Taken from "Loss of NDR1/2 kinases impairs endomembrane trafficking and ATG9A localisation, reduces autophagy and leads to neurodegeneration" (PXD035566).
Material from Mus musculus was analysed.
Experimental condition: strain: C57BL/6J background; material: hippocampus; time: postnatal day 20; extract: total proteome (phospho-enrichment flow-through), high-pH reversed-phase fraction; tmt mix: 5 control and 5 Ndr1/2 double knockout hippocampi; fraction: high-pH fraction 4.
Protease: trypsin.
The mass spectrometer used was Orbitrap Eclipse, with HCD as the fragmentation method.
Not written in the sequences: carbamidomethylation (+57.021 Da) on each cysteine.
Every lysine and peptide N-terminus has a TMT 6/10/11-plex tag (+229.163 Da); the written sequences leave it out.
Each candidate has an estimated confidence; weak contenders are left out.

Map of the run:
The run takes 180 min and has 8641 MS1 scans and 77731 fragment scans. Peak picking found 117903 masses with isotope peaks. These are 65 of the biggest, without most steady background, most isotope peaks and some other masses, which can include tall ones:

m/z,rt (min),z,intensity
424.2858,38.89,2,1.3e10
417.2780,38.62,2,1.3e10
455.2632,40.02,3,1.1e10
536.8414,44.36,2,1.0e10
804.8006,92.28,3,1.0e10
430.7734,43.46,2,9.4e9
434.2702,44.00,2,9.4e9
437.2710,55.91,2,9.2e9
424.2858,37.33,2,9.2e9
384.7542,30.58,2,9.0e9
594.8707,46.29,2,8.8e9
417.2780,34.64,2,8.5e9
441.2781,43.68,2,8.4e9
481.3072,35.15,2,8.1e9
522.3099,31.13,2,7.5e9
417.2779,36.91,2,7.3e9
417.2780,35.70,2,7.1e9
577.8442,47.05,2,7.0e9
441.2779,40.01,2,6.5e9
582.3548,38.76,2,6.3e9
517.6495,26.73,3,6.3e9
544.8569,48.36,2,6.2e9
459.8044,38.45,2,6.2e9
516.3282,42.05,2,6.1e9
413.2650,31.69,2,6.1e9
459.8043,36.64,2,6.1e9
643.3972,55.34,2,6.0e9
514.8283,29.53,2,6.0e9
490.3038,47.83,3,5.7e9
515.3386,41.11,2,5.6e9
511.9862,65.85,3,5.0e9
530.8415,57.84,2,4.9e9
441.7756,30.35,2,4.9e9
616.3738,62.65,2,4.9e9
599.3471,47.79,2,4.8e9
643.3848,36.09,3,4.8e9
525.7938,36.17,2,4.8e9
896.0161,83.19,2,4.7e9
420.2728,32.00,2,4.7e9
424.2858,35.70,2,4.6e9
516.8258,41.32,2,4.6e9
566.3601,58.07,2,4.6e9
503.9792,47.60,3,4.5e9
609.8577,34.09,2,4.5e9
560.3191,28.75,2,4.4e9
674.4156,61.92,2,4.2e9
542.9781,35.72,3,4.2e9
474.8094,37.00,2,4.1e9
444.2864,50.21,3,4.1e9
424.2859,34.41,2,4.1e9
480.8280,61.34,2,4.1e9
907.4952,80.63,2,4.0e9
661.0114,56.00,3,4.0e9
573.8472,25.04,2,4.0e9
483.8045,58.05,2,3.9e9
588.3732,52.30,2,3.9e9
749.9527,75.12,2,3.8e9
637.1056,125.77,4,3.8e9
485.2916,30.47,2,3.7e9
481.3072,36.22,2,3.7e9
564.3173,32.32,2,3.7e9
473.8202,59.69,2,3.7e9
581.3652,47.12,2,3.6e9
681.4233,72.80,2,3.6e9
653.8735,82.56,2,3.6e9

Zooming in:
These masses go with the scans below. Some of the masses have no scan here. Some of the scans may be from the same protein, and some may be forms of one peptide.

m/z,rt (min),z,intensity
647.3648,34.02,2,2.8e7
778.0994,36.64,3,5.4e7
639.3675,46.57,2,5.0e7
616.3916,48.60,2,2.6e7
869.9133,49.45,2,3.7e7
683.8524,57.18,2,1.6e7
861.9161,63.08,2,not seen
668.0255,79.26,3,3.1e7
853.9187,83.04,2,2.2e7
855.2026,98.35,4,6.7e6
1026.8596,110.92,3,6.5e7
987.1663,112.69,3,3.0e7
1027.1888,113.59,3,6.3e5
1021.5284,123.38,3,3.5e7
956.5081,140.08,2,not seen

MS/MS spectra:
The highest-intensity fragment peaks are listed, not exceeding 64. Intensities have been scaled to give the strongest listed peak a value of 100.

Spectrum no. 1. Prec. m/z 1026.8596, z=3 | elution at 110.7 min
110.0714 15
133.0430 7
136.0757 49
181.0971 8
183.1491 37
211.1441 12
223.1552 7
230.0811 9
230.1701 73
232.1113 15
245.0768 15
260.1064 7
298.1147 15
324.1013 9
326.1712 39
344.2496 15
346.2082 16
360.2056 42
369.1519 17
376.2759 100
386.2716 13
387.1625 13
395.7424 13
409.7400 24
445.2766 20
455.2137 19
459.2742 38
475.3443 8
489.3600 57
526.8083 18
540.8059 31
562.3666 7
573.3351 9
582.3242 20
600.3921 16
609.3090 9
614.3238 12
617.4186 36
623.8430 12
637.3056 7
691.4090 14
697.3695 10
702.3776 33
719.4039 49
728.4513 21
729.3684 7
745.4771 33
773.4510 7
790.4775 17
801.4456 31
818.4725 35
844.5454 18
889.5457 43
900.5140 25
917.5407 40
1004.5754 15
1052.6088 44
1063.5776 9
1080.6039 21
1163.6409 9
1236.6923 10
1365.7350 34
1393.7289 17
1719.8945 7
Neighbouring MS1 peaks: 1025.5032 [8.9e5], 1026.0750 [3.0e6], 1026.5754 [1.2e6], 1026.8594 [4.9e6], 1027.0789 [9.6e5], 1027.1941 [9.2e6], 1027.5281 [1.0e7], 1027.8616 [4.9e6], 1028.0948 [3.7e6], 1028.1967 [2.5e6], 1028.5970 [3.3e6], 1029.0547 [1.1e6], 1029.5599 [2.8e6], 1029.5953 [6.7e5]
Fragment ions:
m/z 133.0430: C(cam) immonium
m/z 136.0757: Y immonium
m/z 183.1491: PI-28 internal
m/z 211.1441: PI internal
m/z 230.1701: tag ion
m/z 232.1113: CV-28 internal
m/z 245.0768: DE internal
m/z 260.1064: CV internal
m/z 324.1013: YC internal
m/z 326.1712: PID internal
m/z 360.2056: b4^2
m/z 376.2759: y1
m/z 386.2716: b1
m/z 409.7400: b5^2
m/z 455.2137: EPID internal
m/z 459.2742: b6^2
m/z 489.3600: y2
m/z 540.8059: b7^2
m/z 562.3666: a3
m/z 573.3351: b3-17
m/z 600.3921: y3-17
m/z 614.3238: b8^2
m/z 617.4186: y3
m/z 691.4090: a4
m/z 702.3776: b4-17
m/z 719.4039: b4
m/z 728.4513: y4-17
m/z 729.3684: b10^2
m/z 745.4771: y4
m/z 790.4775: a5
m/z 801.4456: b5-17
m/z 818.4725: b5
m/z 844.5454: y5
m/z 889.5457: a6
m/z 900.5140: b6-17
m/z 917.5407: b6
m/z 1004.5754: y6
m/z 1052.6088: a7
m/z 1063.5776: b7-17
m/z 1080.6039: b7
m/z 1163.6409: b8-64
m/z 1393.7289: b10-64
Candidate: RGFEVVYM(ox)TEPIDEYCVQQLK, 99%
Source protein: Heat shock protein HSP 90-beta (Hsp90ab1, P11499)

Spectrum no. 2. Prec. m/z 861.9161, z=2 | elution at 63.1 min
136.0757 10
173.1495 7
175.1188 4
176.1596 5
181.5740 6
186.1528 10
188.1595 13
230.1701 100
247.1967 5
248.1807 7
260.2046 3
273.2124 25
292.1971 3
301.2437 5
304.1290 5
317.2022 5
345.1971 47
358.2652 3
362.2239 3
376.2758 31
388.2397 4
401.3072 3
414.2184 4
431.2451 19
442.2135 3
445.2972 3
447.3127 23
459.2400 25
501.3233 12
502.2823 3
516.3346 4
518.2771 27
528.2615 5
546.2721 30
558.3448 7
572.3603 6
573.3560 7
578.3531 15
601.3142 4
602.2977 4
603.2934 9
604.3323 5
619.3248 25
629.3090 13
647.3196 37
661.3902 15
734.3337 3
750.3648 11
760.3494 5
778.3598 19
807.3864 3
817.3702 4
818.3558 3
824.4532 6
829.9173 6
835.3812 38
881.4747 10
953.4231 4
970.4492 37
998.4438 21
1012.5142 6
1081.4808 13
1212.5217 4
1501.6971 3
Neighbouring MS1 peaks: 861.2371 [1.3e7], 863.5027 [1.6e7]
Fragment ions:
m/z 136.0757: Y immonium
m/z 230.1701: tag ion
m/z 317.2022: a1
m/z 345.1971: b1
m/z 358.2652: y1-18
m/z 376.2758: y1
m/z 431.2451: a2
m/z 442.2135: b2-17
m/z 447.3127: y2
m/z 459.2400: b2
m/z 518.2771: a3
m/z 528.2615: b3-18
m/z 546.2721: b3
m/z 578.3531: y3
m/z 619.3248: a4
m/z 629.3090: b4-18
m/z 647.3196: b4
m/z 661.3902: y4-64
m/z 750.3648: a5
m/z 760.3494: b5-18
m/z 778.3598: b5
m/z 807.3864: a6
m/z 817.3702: b6-18
m/z 818.3558: b6-17
m/z 824.4532: y5-64
m/z 829.9173: precursor-64^2
m/z 835.3812: b6
m/z 881.4747: y6-64
m/z 970.4492: a7
m/z 998.4438: b7
m/z 1012.5142: y7-64
m/z 1081.4808: b8-64
m/z 1212.5217: b9-64
Candidate: DNSTMGYM(ox)MAK, 98%
Source protein: Heat shock protein HSP 90-beta (Hsp90ab1, P11499)

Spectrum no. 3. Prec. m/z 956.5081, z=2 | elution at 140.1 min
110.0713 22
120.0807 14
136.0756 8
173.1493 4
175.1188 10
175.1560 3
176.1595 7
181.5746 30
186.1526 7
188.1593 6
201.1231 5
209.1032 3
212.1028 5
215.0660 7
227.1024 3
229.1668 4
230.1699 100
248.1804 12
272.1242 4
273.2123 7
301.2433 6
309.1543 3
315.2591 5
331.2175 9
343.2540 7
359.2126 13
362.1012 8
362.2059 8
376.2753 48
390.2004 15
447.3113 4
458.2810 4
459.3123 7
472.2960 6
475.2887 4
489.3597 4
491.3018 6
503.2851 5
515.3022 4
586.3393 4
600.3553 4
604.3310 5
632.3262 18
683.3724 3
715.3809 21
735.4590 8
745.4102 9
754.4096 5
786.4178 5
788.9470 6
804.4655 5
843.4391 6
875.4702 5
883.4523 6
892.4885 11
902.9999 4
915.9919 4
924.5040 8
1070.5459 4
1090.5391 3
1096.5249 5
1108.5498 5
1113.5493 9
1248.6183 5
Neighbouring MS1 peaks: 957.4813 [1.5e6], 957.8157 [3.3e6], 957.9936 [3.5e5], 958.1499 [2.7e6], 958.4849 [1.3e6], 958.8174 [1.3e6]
Fragment ions:
m/z 120.0807: F immonium
m/z 230.1699: tag ion
m/z 362.2059: a1
m/z 376.2753: y1
m/z 390.2004: b1
m/z 475.2887: a2
m/z 491.3018: y2
m/z 503.2851: b2
m/z 604.3310: a3
m/z 632.3262: b3
m/z 745.4102: b4
m/z 804.4655: y5
m/z 1090.5391: b7-18
m/z 1108.5498: b7
Candidate: CLELFSELAEDK, 99%
Source protein: Heat shock protein HSP 90-beta (Hsp90ab1, P11499)

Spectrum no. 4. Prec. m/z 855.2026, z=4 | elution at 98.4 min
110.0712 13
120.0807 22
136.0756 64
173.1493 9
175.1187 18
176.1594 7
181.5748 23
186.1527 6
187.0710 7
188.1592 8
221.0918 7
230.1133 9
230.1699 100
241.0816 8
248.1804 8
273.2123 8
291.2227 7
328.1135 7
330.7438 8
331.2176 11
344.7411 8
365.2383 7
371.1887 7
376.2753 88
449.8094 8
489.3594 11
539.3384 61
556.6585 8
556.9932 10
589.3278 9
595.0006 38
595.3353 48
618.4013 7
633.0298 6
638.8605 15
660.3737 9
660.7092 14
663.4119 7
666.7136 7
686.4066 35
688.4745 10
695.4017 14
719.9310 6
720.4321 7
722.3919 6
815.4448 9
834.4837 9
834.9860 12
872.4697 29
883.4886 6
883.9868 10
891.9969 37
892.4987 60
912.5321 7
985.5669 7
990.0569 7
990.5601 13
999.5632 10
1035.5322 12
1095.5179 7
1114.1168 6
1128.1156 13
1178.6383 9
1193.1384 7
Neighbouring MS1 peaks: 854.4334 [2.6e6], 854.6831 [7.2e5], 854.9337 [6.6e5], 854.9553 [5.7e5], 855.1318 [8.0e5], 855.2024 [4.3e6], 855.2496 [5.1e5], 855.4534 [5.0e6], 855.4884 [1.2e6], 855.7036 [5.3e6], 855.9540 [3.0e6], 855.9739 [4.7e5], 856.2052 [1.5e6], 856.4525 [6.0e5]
Fragment ions:
m/z 120.0807: F immonium
m/z 136.0756: Y immonium
m/z 187.0710: GE internal
m/z 221.0918: YG internal
m/z 230.1133: TQ internal
m/z 230.1699: tag ion
m/z 328.1135: PDD internal
m/z 331.2176: b1
m/z 344.7411: b2^2
m/z 376.2753: y1
m/z 449.8094: b4^2
m/z 539.3384: y2
m/z 556.6585: b10^3
m/z 556.9932: b10^3 13C
m/z 595.0006: b11^3
m/z 595.3353: b11^3 13C
m/z 686.4066: y3
m/z 688.4745: b2
m/z 719.9310: b8-17^2
m/z 720.4321: b8-17^2 13C
m/z 815.4448: y4
m/z 834.4837: b10^2
m/z 834.9860: b10^2 13C
m/z 872.4697: y5
m/z 883.4886: b11-17^2
m/z 883.9868: b11-17^2 13C
m/z 891.9969: b11^2
m/z 892.4987: b11^2 13C
m/z 990.0569: b13-18^2
m/z 990.5601: b13-18^2 13C
m/z 1035.5322: y6
Candidate: TKPIWTRNPDDITQEEYGEFYK, 99%
Source protein: Heat shock protein HSP 90-beta (Hsp90ab1, P11499)

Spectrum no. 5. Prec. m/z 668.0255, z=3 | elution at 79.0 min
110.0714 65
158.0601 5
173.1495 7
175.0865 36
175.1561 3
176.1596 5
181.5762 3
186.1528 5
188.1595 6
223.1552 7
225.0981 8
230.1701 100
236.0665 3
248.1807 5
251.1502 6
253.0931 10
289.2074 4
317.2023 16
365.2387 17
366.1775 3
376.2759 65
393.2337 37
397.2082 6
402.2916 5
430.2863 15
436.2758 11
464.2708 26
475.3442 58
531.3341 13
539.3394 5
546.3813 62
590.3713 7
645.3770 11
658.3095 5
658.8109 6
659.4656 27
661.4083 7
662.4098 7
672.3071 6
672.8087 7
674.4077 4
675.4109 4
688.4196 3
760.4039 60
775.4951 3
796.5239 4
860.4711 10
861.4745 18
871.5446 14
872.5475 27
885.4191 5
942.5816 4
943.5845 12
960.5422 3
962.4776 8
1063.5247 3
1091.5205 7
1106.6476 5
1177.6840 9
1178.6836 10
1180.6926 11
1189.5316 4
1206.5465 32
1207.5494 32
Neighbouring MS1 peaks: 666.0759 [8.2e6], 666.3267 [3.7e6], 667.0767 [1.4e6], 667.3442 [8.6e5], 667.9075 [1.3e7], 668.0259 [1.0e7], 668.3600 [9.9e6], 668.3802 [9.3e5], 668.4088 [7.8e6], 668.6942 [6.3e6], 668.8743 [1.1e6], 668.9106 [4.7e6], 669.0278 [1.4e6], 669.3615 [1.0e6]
Fragment ions:
m/z 110.0714: H immonium
m/z 223.1552: HL-28 internal
m/z 225.0981: DH-28 internal
m/z 230.1701: tag ion
m/z 251.1502: HL internal
m/z 253.0931: DH internal
m/z 289.2074: a1
m/z 317.2023: b1
m/z 366.1775: DHL internal
m/z 376.2759: y1
m/z 402.2916: a2
m/z 430.2863: b2
m/z 475.3442: y2
m/z 531.3341: b3
m/z 546.3813: y3
m/z 645.3770: b4
m/z 659.4656: y4
m/z 672.3071: b9^2
m/z 672.8087: b9^2 13C
m/z 760.4039: b5
m/z 796.5239: y5
m/z 962.4776: b6
m/z 1063.5247: a7
m/z 1091.5205: b7
m/z 1189.5316: b8-17
m/z 1206.5465: b8
m/z 1207.5494: b8 13C
Candidate: SLTNDW(ox)EDHLAVK, 90%
Source protein: Heat shock protein HSP 90-beta (Hsp90ab1, P11499)

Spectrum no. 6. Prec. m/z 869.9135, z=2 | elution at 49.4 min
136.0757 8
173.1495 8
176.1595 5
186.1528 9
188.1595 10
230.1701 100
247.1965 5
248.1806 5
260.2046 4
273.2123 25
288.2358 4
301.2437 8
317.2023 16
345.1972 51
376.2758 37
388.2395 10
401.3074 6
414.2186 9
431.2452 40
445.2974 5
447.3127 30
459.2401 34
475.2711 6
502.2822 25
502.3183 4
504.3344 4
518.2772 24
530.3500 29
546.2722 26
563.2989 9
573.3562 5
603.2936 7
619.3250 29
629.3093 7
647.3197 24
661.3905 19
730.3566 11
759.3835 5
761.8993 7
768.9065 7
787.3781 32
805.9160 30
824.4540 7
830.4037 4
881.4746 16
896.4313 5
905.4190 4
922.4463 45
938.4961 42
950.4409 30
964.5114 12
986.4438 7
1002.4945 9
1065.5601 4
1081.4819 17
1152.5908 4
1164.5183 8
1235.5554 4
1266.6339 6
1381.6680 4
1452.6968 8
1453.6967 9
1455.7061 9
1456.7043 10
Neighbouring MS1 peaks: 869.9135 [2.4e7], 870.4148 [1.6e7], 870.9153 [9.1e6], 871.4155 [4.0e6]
Compared with scan 2, the neutral mass is about 15.99 Da heavier. Shared peaks include scan 2's b1, b2, b3, b4, y1 and y2.
Fragment ions:
m/z 136.0757: Y immonium
m/z 230.1701: tag ion
m/z 317.2023: a1
m/z 345.1972: b1
m/z 376.2758: y1
m/z 431.2452: a2
m/z 447.3127: y2
m/z 459.2401: b2
m/z 518.2772: a3
m/z 546.2722: b3
m/z 619.3250: a4
m/z 629.3093: b4-18
m/z 647.3197: b4
m/z 661.3905: y4-64
m/z 730.3566: b5-64
m/z 787.3781: b6-64
m/z 824.4540: y5-64
m/z 881.4746: y6-64
m/z 950.4409: b7-64
Candidate: DNSTM(ox)GYM(ox)MAK, 55%; alternatively DNSTM(ox)GYMM(ox)AK, 35%; alternatively DNSTMGYM(ox)M(ox)AK, 10%
Source protein: Heat shock protein HSP 90-beta (Hsp90ab1, P11499)

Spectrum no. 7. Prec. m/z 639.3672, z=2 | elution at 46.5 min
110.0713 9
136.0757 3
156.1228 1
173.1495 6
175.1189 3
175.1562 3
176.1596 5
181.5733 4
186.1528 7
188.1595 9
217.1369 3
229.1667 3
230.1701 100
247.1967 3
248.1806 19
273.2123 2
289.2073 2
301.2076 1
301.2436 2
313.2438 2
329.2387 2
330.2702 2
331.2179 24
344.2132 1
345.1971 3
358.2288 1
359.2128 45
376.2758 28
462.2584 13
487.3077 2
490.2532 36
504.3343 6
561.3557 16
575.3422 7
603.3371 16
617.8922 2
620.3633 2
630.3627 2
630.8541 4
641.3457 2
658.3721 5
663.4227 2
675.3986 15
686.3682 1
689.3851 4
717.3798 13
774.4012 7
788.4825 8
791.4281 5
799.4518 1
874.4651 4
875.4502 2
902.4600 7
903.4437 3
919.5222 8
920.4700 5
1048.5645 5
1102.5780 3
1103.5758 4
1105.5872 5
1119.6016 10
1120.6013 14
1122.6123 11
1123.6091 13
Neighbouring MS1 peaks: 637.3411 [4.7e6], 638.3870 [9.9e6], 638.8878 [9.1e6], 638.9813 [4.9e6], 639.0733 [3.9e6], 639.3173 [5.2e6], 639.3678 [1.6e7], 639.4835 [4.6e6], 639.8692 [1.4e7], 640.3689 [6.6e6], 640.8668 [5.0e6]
Fragment ions:
m/z 230.1701: tag ion
m/z 331.2179: a1
m/z 359.2128: b1
m/z 376.2758: y1
m/z 462.2584: a2
m/z 487.3077: y2-17
m/z 490.2532: b2
m/z 504.3343: y2
m/z 561.3557: y3
m/z 575.3422: a3
m/z 603.3371: b3
m/z 630.3627: precursor-18^2
m/z 630.8541: precursor-17^2
m/z 658.3721: y4-17
m/z 675.3986: y4
m/z 689.3851: a4
m/z 717.3798: b4
m/z 774.4012: b5
m/z 788.4825: y5
m/z 874.4651: a6
m/z 902.4600: b6
m/z 919.5222: y6
Candidate: EMLNGQK, 99%
Source protein: Glycerol-3-phosphate dehydrogenase [NAD(+)], cytoplasmic (Gpd1, P13707)

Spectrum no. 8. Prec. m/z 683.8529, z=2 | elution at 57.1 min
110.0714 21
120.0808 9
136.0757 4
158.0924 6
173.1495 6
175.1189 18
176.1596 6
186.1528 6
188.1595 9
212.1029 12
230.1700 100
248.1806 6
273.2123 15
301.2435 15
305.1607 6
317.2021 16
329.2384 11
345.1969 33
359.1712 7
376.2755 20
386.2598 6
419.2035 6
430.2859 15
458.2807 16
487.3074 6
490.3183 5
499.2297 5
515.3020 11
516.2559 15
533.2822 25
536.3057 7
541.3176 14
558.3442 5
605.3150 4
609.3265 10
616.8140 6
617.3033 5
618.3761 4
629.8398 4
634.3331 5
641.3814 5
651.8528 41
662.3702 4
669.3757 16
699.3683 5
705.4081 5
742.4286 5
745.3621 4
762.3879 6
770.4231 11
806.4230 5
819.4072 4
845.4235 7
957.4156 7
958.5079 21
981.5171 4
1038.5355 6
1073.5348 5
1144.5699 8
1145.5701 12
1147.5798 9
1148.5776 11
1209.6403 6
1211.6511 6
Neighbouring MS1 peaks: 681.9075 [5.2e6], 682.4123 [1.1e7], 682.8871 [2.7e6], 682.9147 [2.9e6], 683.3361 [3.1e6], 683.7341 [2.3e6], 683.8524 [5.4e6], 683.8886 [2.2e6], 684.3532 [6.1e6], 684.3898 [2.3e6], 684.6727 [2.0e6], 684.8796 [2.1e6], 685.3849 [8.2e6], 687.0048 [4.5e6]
Fragment ions:
m/z 120.0808: F immonium
m/z 158.0924: y1-17
m/z 175.1189: y1
m/z 230.1700: tag ion
m/z 305.1607: y2-17
m/z 317.2021: a1
m/z 345.1969: b1
m/z 359.1712: PNF internal
m/z 419.2035: y3-17
m/z 430.2859: a2
m/z 458.2807: b2
m/z 516.2559: y4-17
m/z 533.2822: y4
m/z 541.3176: b3-64
m/z 605.3150: b3
m/z 617.3033: y5-17
m/z 634.3331: y5
m/z 651.8528: precursor-64^2
m/z 669.3757: b4-64
m/z 745.3621: y6-17
m/z 762.3879: y6
m/z 770.4231: b5-64
m/z 845.4235: y7-64
m/z 958.5079: y8-64
Candidate: DLM(ox)QTPNFR, 99%
Source protein: Glycerol-3-phosphate dehydrogenase [NAD(+)], cytoplasmic (Gpd1, P13707)
Likely also present: VGEFSGANK [z=2] - y1 376.2755, b2 386.2598, y2 490.3183, b3 515.3020, y4 618.3761, b4 662.3702, y5 705.4081, b6 806.4230, y7 981.5171, y8 1038.5355

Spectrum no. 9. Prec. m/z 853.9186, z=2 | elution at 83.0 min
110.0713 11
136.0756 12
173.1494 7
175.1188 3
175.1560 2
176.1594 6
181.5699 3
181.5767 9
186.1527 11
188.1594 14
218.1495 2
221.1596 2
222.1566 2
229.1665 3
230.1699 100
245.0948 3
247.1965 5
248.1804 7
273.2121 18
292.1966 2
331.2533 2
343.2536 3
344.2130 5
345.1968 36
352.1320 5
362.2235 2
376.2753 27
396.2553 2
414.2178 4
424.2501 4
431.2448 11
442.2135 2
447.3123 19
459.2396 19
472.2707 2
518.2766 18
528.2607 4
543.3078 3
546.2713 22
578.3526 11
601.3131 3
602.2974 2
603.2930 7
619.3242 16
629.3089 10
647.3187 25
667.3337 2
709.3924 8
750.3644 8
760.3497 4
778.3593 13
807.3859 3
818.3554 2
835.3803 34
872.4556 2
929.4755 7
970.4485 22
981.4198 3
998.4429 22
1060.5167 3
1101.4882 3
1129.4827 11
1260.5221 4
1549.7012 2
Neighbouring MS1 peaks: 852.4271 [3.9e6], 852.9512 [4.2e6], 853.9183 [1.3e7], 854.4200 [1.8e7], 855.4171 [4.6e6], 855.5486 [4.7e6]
Relative to scan 2, the neutral mass is about 16.00 Da lighter. Recurring here: that scan's b3, b4, b5, b6, b7, y1, y2 and y3.
Fragment ions:
m/z 136.0756: Y immonium
m/z 230.1699: tag ion
m/z 345.1968: b1
m/z 352.1320: MGY internal
m/z 376.2753: y1
m/z 431.2448: a2
m/z 442.2135: b2-17
m/z 447.3123: y2
m/z 459.2396: b2
m/z 518.2766: a3
m/z 528.2607: b3-18
m/z 546.2713: b3
m/z 578.3526: y3
m/z 619.3242: a4
m/z 629.3089: b4-18
m/z 647.3187: b4
m/z 709.3924: y4
m/z 750.3644: a5
m/z 760.3497: b5-18
m/z 778.3593: b5
m/z 807.3859: a6
m/z 818.3554: b6-17
m/z 835.3803: b6
m/z 872.4556: y5
m/z 929.4755: y6
m/z 970.4485: a7
m/z 981.4198: b7-17
m/z 998.4429: b7
m/z 1060.5167: y7
m/z 1101.4882: a8
m/z 1129.4827: b8
m/z 1260.5221: b9
Candidate: DNSTMGYMMAK, 99%
Source protein: Heat shock protein HSP 90-beta (Hsp90ab1, P11499)

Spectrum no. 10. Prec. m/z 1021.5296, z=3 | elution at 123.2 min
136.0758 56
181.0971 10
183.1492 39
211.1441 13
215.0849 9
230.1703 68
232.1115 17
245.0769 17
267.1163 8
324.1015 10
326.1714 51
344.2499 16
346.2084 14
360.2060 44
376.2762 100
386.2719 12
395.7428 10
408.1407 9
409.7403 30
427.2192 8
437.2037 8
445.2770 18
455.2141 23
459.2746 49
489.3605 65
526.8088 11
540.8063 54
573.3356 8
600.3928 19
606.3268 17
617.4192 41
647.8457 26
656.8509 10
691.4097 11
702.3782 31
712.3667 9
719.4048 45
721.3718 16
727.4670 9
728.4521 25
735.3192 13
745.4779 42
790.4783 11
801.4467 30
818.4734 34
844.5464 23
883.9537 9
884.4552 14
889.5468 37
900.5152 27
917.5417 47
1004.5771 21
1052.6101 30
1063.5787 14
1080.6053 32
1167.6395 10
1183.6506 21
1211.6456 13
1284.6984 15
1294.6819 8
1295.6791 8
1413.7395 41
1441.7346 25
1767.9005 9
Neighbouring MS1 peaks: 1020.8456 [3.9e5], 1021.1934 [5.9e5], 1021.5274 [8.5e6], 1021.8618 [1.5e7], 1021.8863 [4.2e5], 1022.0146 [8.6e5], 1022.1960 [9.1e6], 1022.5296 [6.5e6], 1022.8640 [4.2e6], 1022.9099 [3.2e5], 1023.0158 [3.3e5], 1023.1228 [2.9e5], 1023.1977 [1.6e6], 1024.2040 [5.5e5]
Compared with scan 1, the neutral mass is about 15.99 Da lighter. Recurring here: scan 1's b7, b7^2, y1, y2, y3, y4, y5 and y6. Shifted by that mass, divided by the ion's charge: scan 1's b8^2 to 606.3268, b10^2 to 721.3718.
Fragment ions:
m/z 136.0758: Y immonium
m/z 183.1492: PI-28 internal
m/z 211.1441: PI internal
m/z 230.1703: tag ion
m/z 245.0769: DE internal
m/z 324.1015: YC internal
m/z 326.1714: PID internal
m/z 360.2060: b4^2
m/z 376.2762: y1
m/z 386.2719: b1
m/z 408.1407: DEY internal
m/z 409.7403: b5^2
m/z 455.2141: EPID internal
m/z 459.2746: b6^2
m/z 489.3605: y2
m/z 540.8063: b7^2
m/z 573.3356: b3-17
m/z 600.3928: y3-17
m/z 606.3268: b8^2
m/z 617.4192: y3
m/z 647.8457: b9-18^2
m/z 656.8509: b9^2
m/z 691.4097: a4
m/z 702.3782: b4-17
m/z 712.3667: b10-18^2
m/z 719.4048: b4
m/z 721.3718: b10^2
m/z 727.4670: y4-18
m/z 728.4521: y4-17
m/z 745.4779: y4
m/z 790.4783: a5
m/z 801.4467: b5-17
m/z 818.4734: b5
m/z 844.5464: y5
m/z 883.9537: b13^2
m/z 884.4552: b13^2 13C
m/z 889.5468: a6
m/z 900.5152: b6-17
m/z 917.5417: b6
m/z 1004.5771: y6
m/z 1052.6101: a7
m/z 1063.5787: b7-17
m/z 1080.6053: b7
m/z 1167.6395: y7
m/z 1183.6506: a8
m/z 1211.6456: b8
m/z 1294.6819: b9-18
m/z 1295.6791: b9-18 13C
m/z 1413.7395: a10
m/z 1441.7346: b10
Candidate: RGFEVVYMTEPIDEYCVQQLK, 99%
Source protein: Heat shock protein HSP 90-beta (Hsp90ab1, P11499)

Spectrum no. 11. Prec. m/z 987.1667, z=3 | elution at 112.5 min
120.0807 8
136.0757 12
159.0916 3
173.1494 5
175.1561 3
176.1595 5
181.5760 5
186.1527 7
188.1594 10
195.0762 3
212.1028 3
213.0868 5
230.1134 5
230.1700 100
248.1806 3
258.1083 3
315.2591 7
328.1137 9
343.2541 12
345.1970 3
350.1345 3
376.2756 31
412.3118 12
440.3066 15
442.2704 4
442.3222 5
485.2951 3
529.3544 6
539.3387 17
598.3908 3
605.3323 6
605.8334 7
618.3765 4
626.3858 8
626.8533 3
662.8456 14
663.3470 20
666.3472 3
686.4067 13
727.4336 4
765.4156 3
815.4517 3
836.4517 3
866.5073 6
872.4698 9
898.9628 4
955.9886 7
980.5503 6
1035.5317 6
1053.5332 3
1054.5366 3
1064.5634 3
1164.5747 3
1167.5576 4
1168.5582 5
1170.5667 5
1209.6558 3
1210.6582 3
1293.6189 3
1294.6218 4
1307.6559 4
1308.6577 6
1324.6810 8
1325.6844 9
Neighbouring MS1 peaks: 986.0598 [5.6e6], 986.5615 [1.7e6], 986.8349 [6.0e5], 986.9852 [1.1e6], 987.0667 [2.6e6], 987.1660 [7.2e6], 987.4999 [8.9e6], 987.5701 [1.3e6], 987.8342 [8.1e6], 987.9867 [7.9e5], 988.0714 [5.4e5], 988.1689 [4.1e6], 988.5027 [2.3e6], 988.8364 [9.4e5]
Relative to scan 4, this peptide measures about 458.30 Da lighter. The peaks in common include scan 4's y1, y2, y3, y4, y5 and y6. Moved by the same mass, divided by the ion's charge: scan 4's b10^2 to 605.3323 (b8^2 here), b11^2 to 662.8456 (b9^2 here).
Fragment ions:
m/z 120.0807: F immonium
m/z 136.0757: Y immonium
m/z 159.0916: W immonium
m/z 212.1028: NP internal
m/z 213.0868: PD internal
m/z 230.1134: TQ internal
m/z 230.1700: tag ion
m/z 258.1083: QE internal
m/z 328.1137: PDD internal
m/z 350.1345: EYG internal
m/z 376.2756: y1
m/z 412.3118: a2
m/z 440.3066: b2
m/z 442.2704: b5^2
m/z 539.3387: y2
m/z 598.3908: a3
m/z 605.3323: b8^2
m/z 605.8334: b8^2 13C
m/z 626.3858: b3
m/z 662.8456: b9^2
m/z 663.3470: b9^2 13C
m/z 686.4067: y3
m/z 727.4336: b4
m/z 815.4517: y4
m/z 866.5073: b5-17
m/z 872.4698: y5
m/z 980.5503: b6-17
m/z 1035.5317: y6
m/z 1164.5747: y7
m/z 1167.5576: y17^2
m/z 1209.6558: b8
m/z 1210.6582: b8 13C
m/z 1293.6189: y8
m/z 1294.6218: y8 13C
m/z 1307.6559: b9-17
m/z 1308.6577: b9-17 13C
m/z 1324.6810: b9
m/z 1325.6844: b9 13C
Candidate: PIWTRNPDDITQEEYGEFYK, 99%
Source protein: Heat shock protein HSP 90-beta (Hsp90ab1, P11499)

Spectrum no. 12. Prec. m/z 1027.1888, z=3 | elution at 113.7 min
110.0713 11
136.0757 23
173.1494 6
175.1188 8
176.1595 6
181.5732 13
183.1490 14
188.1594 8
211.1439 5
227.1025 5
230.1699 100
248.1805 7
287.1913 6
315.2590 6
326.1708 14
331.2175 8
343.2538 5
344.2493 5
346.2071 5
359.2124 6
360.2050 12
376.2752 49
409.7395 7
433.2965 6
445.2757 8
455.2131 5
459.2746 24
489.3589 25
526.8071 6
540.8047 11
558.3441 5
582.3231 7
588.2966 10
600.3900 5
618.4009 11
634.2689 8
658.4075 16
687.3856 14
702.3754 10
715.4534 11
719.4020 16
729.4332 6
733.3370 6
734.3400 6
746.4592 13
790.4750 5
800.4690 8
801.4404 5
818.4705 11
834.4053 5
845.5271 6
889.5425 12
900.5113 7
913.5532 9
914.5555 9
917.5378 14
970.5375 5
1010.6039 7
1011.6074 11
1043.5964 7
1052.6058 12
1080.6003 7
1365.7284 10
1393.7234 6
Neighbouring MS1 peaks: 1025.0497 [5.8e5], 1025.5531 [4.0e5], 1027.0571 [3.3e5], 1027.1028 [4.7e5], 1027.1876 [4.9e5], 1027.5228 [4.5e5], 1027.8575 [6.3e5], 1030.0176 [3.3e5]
Against scan 1, the neutral mass is about 0.99 Da heavier. Shared peaks include that scan's b5, b5^2, b6, b6^2, b7, b7^2, y1 and y2. Moved by the same mass: scan 1's y3 to 618.4009, y4 to 746.4592, y5 to 845.5271.
Fragment ions:
m/z 136.0757: Y immonium
m/z 230.1699: tag ion
m/z 326.1708: PID internal
m/z 360.2050: b4^2
m/z 376.2752: y1
m/z 409.7395: b5^2
m/z 455.2131: EPID internal
m/z 459.2746: b6^2
m/z 489.3589: y2
m/z 540.8047: b7^2
m/z 600.3900: y3-18
m/z 618.4009: y3
m/z 702.3754: b4-17
m/z 719.4020: b4
m/z 729.4332: y4-17
m/z 746.4592: y4
m/z 790.4750: a5
m/z 801.4404: b5-17
m/z 818.4705: b5
m/z 845.5271: y5
m/z 889.5425: a6
m/z 900.5113: b6-17
m/z 917.5378: b6
m/z 1052.6058: a7
m/z 1080.6003: b7
m/z 1393.7234: b10-64
Candidate: RGFEVVYM(ox)TEPIDEYCVQQ(deam)LK, 85%; alternatively RGFEVVYMTEP(ox)IDEYCVQQ(deam)LK, 5%
Source protein: Heat shock protein HSP 90-beta (Hsp90ab1, P11499)

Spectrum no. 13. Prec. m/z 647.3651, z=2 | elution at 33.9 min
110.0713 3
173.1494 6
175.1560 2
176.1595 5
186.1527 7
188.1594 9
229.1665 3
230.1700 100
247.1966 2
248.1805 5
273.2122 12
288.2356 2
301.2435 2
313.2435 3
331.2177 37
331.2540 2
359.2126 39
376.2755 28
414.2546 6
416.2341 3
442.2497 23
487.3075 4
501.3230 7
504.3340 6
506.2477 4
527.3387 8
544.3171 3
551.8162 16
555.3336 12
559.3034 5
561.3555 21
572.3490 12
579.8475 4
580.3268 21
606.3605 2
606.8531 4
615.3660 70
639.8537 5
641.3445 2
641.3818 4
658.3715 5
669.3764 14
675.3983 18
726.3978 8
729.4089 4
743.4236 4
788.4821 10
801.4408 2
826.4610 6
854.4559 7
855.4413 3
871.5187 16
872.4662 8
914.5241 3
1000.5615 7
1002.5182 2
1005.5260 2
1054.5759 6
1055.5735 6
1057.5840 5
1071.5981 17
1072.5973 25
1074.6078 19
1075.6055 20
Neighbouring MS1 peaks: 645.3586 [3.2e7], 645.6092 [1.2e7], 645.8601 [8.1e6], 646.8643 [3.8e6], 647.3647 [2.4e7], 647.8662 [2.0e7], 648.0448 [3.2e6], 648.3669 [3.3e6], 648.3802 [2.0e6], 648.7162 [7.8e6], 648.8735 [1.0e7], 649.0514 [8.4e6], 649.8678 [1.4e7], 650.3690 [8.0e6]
Compared with scan 7, the neutral mass is about 16.00 Da heavier. The peaks in common include that scan's b1, y1, y2, y3, y4 and y5. Shifted by that mass: that scan's b2 to 506.2477.
Fragment ions:
m/z 230.1700: tag ion
m/z 331.2177: a1
m/z 359.2126: b1
m/z 376.2755: y1
m/z 442.2497: b2-64
m/z 487.3075: y2-17
m/z 504.3340: y2
m/z 506.2477: b2
m/z 555.3336: b3-64
m/z 561.3555: y3
m/z 615.3660: precursor-64^2
m/z 658.3715: y4-17
m/z 669.3764: b4-64
m/z 675.3983: y4
m/z 726.3978: b5-64
m/z 788.4821: y5
m/z 854.4559: b6-64
m/z 871.5187: y6-64
Candidate: EM(ox)LNGQK, 99%
Source protein: Glycerol-3-phosphate dehydrogenase [NAD(+)], cytoplasmic (Gpd1, P13707)

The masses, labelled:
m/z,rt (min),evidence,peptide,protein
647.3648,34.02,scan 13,EM(ox)LNGQK,Gpd1
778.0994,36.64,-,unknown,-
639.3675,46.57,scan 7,EMLNGQK,Gpd1
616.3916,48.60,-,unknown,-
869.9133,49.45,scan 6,DNSTM(ox)GYM(ox)MAK (site uncertain),Hsp90ab1
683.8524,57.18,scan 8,DLM(ox)QTPNFR,Gpd1
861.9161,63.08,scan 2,DNSTMGYM(ox)MAK,Hsp90ab1
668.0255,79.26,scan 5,SLTNDW(ox)EDHLAVK,Hsp90ab1
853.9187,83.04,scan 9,DNSTMGYMMAK,Hsp90ab1
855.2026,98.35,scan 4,TKPIWTRNPDDITQEEYGEFYK,Hsp90ab1
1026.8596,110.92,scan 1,RGFEVVYM(ox)TEPIDEYCVQQLK,Hsp90ab1
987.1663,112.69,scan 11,PIWTRNPDDITQEEYGEFYK,Hsp90ab1
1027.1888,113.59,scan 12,RGFEVVYM(ox)TEPIDEYCVQQ(deam)LK (site uncertain),Hsp90ab1
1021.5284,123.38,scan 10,RGFEVVYMTEPIDEYCVQQLK,Hsp90ab1
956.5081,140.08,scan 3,CLELFSELAEDK,Hsp90ab1

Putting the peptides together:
- Scans 1, 2, 3, 4, 5, 6, 9, 10, 11 and 12: 6 peptides of Heat shock protein HSP 90-beta (Hsp90ab1, P11499). These scans cover residues 285-319, 412-423, 506-526 and 613-623 of its 724 residues.
- Scans 7, 8 and 13: 2 peptides of Glycerol-3-phosphate dehydrogenase [NAD(+)], cytoplasmic (Gpd1, P13707). These scans cover residues 179-187 and 290-296 of its 349 residues.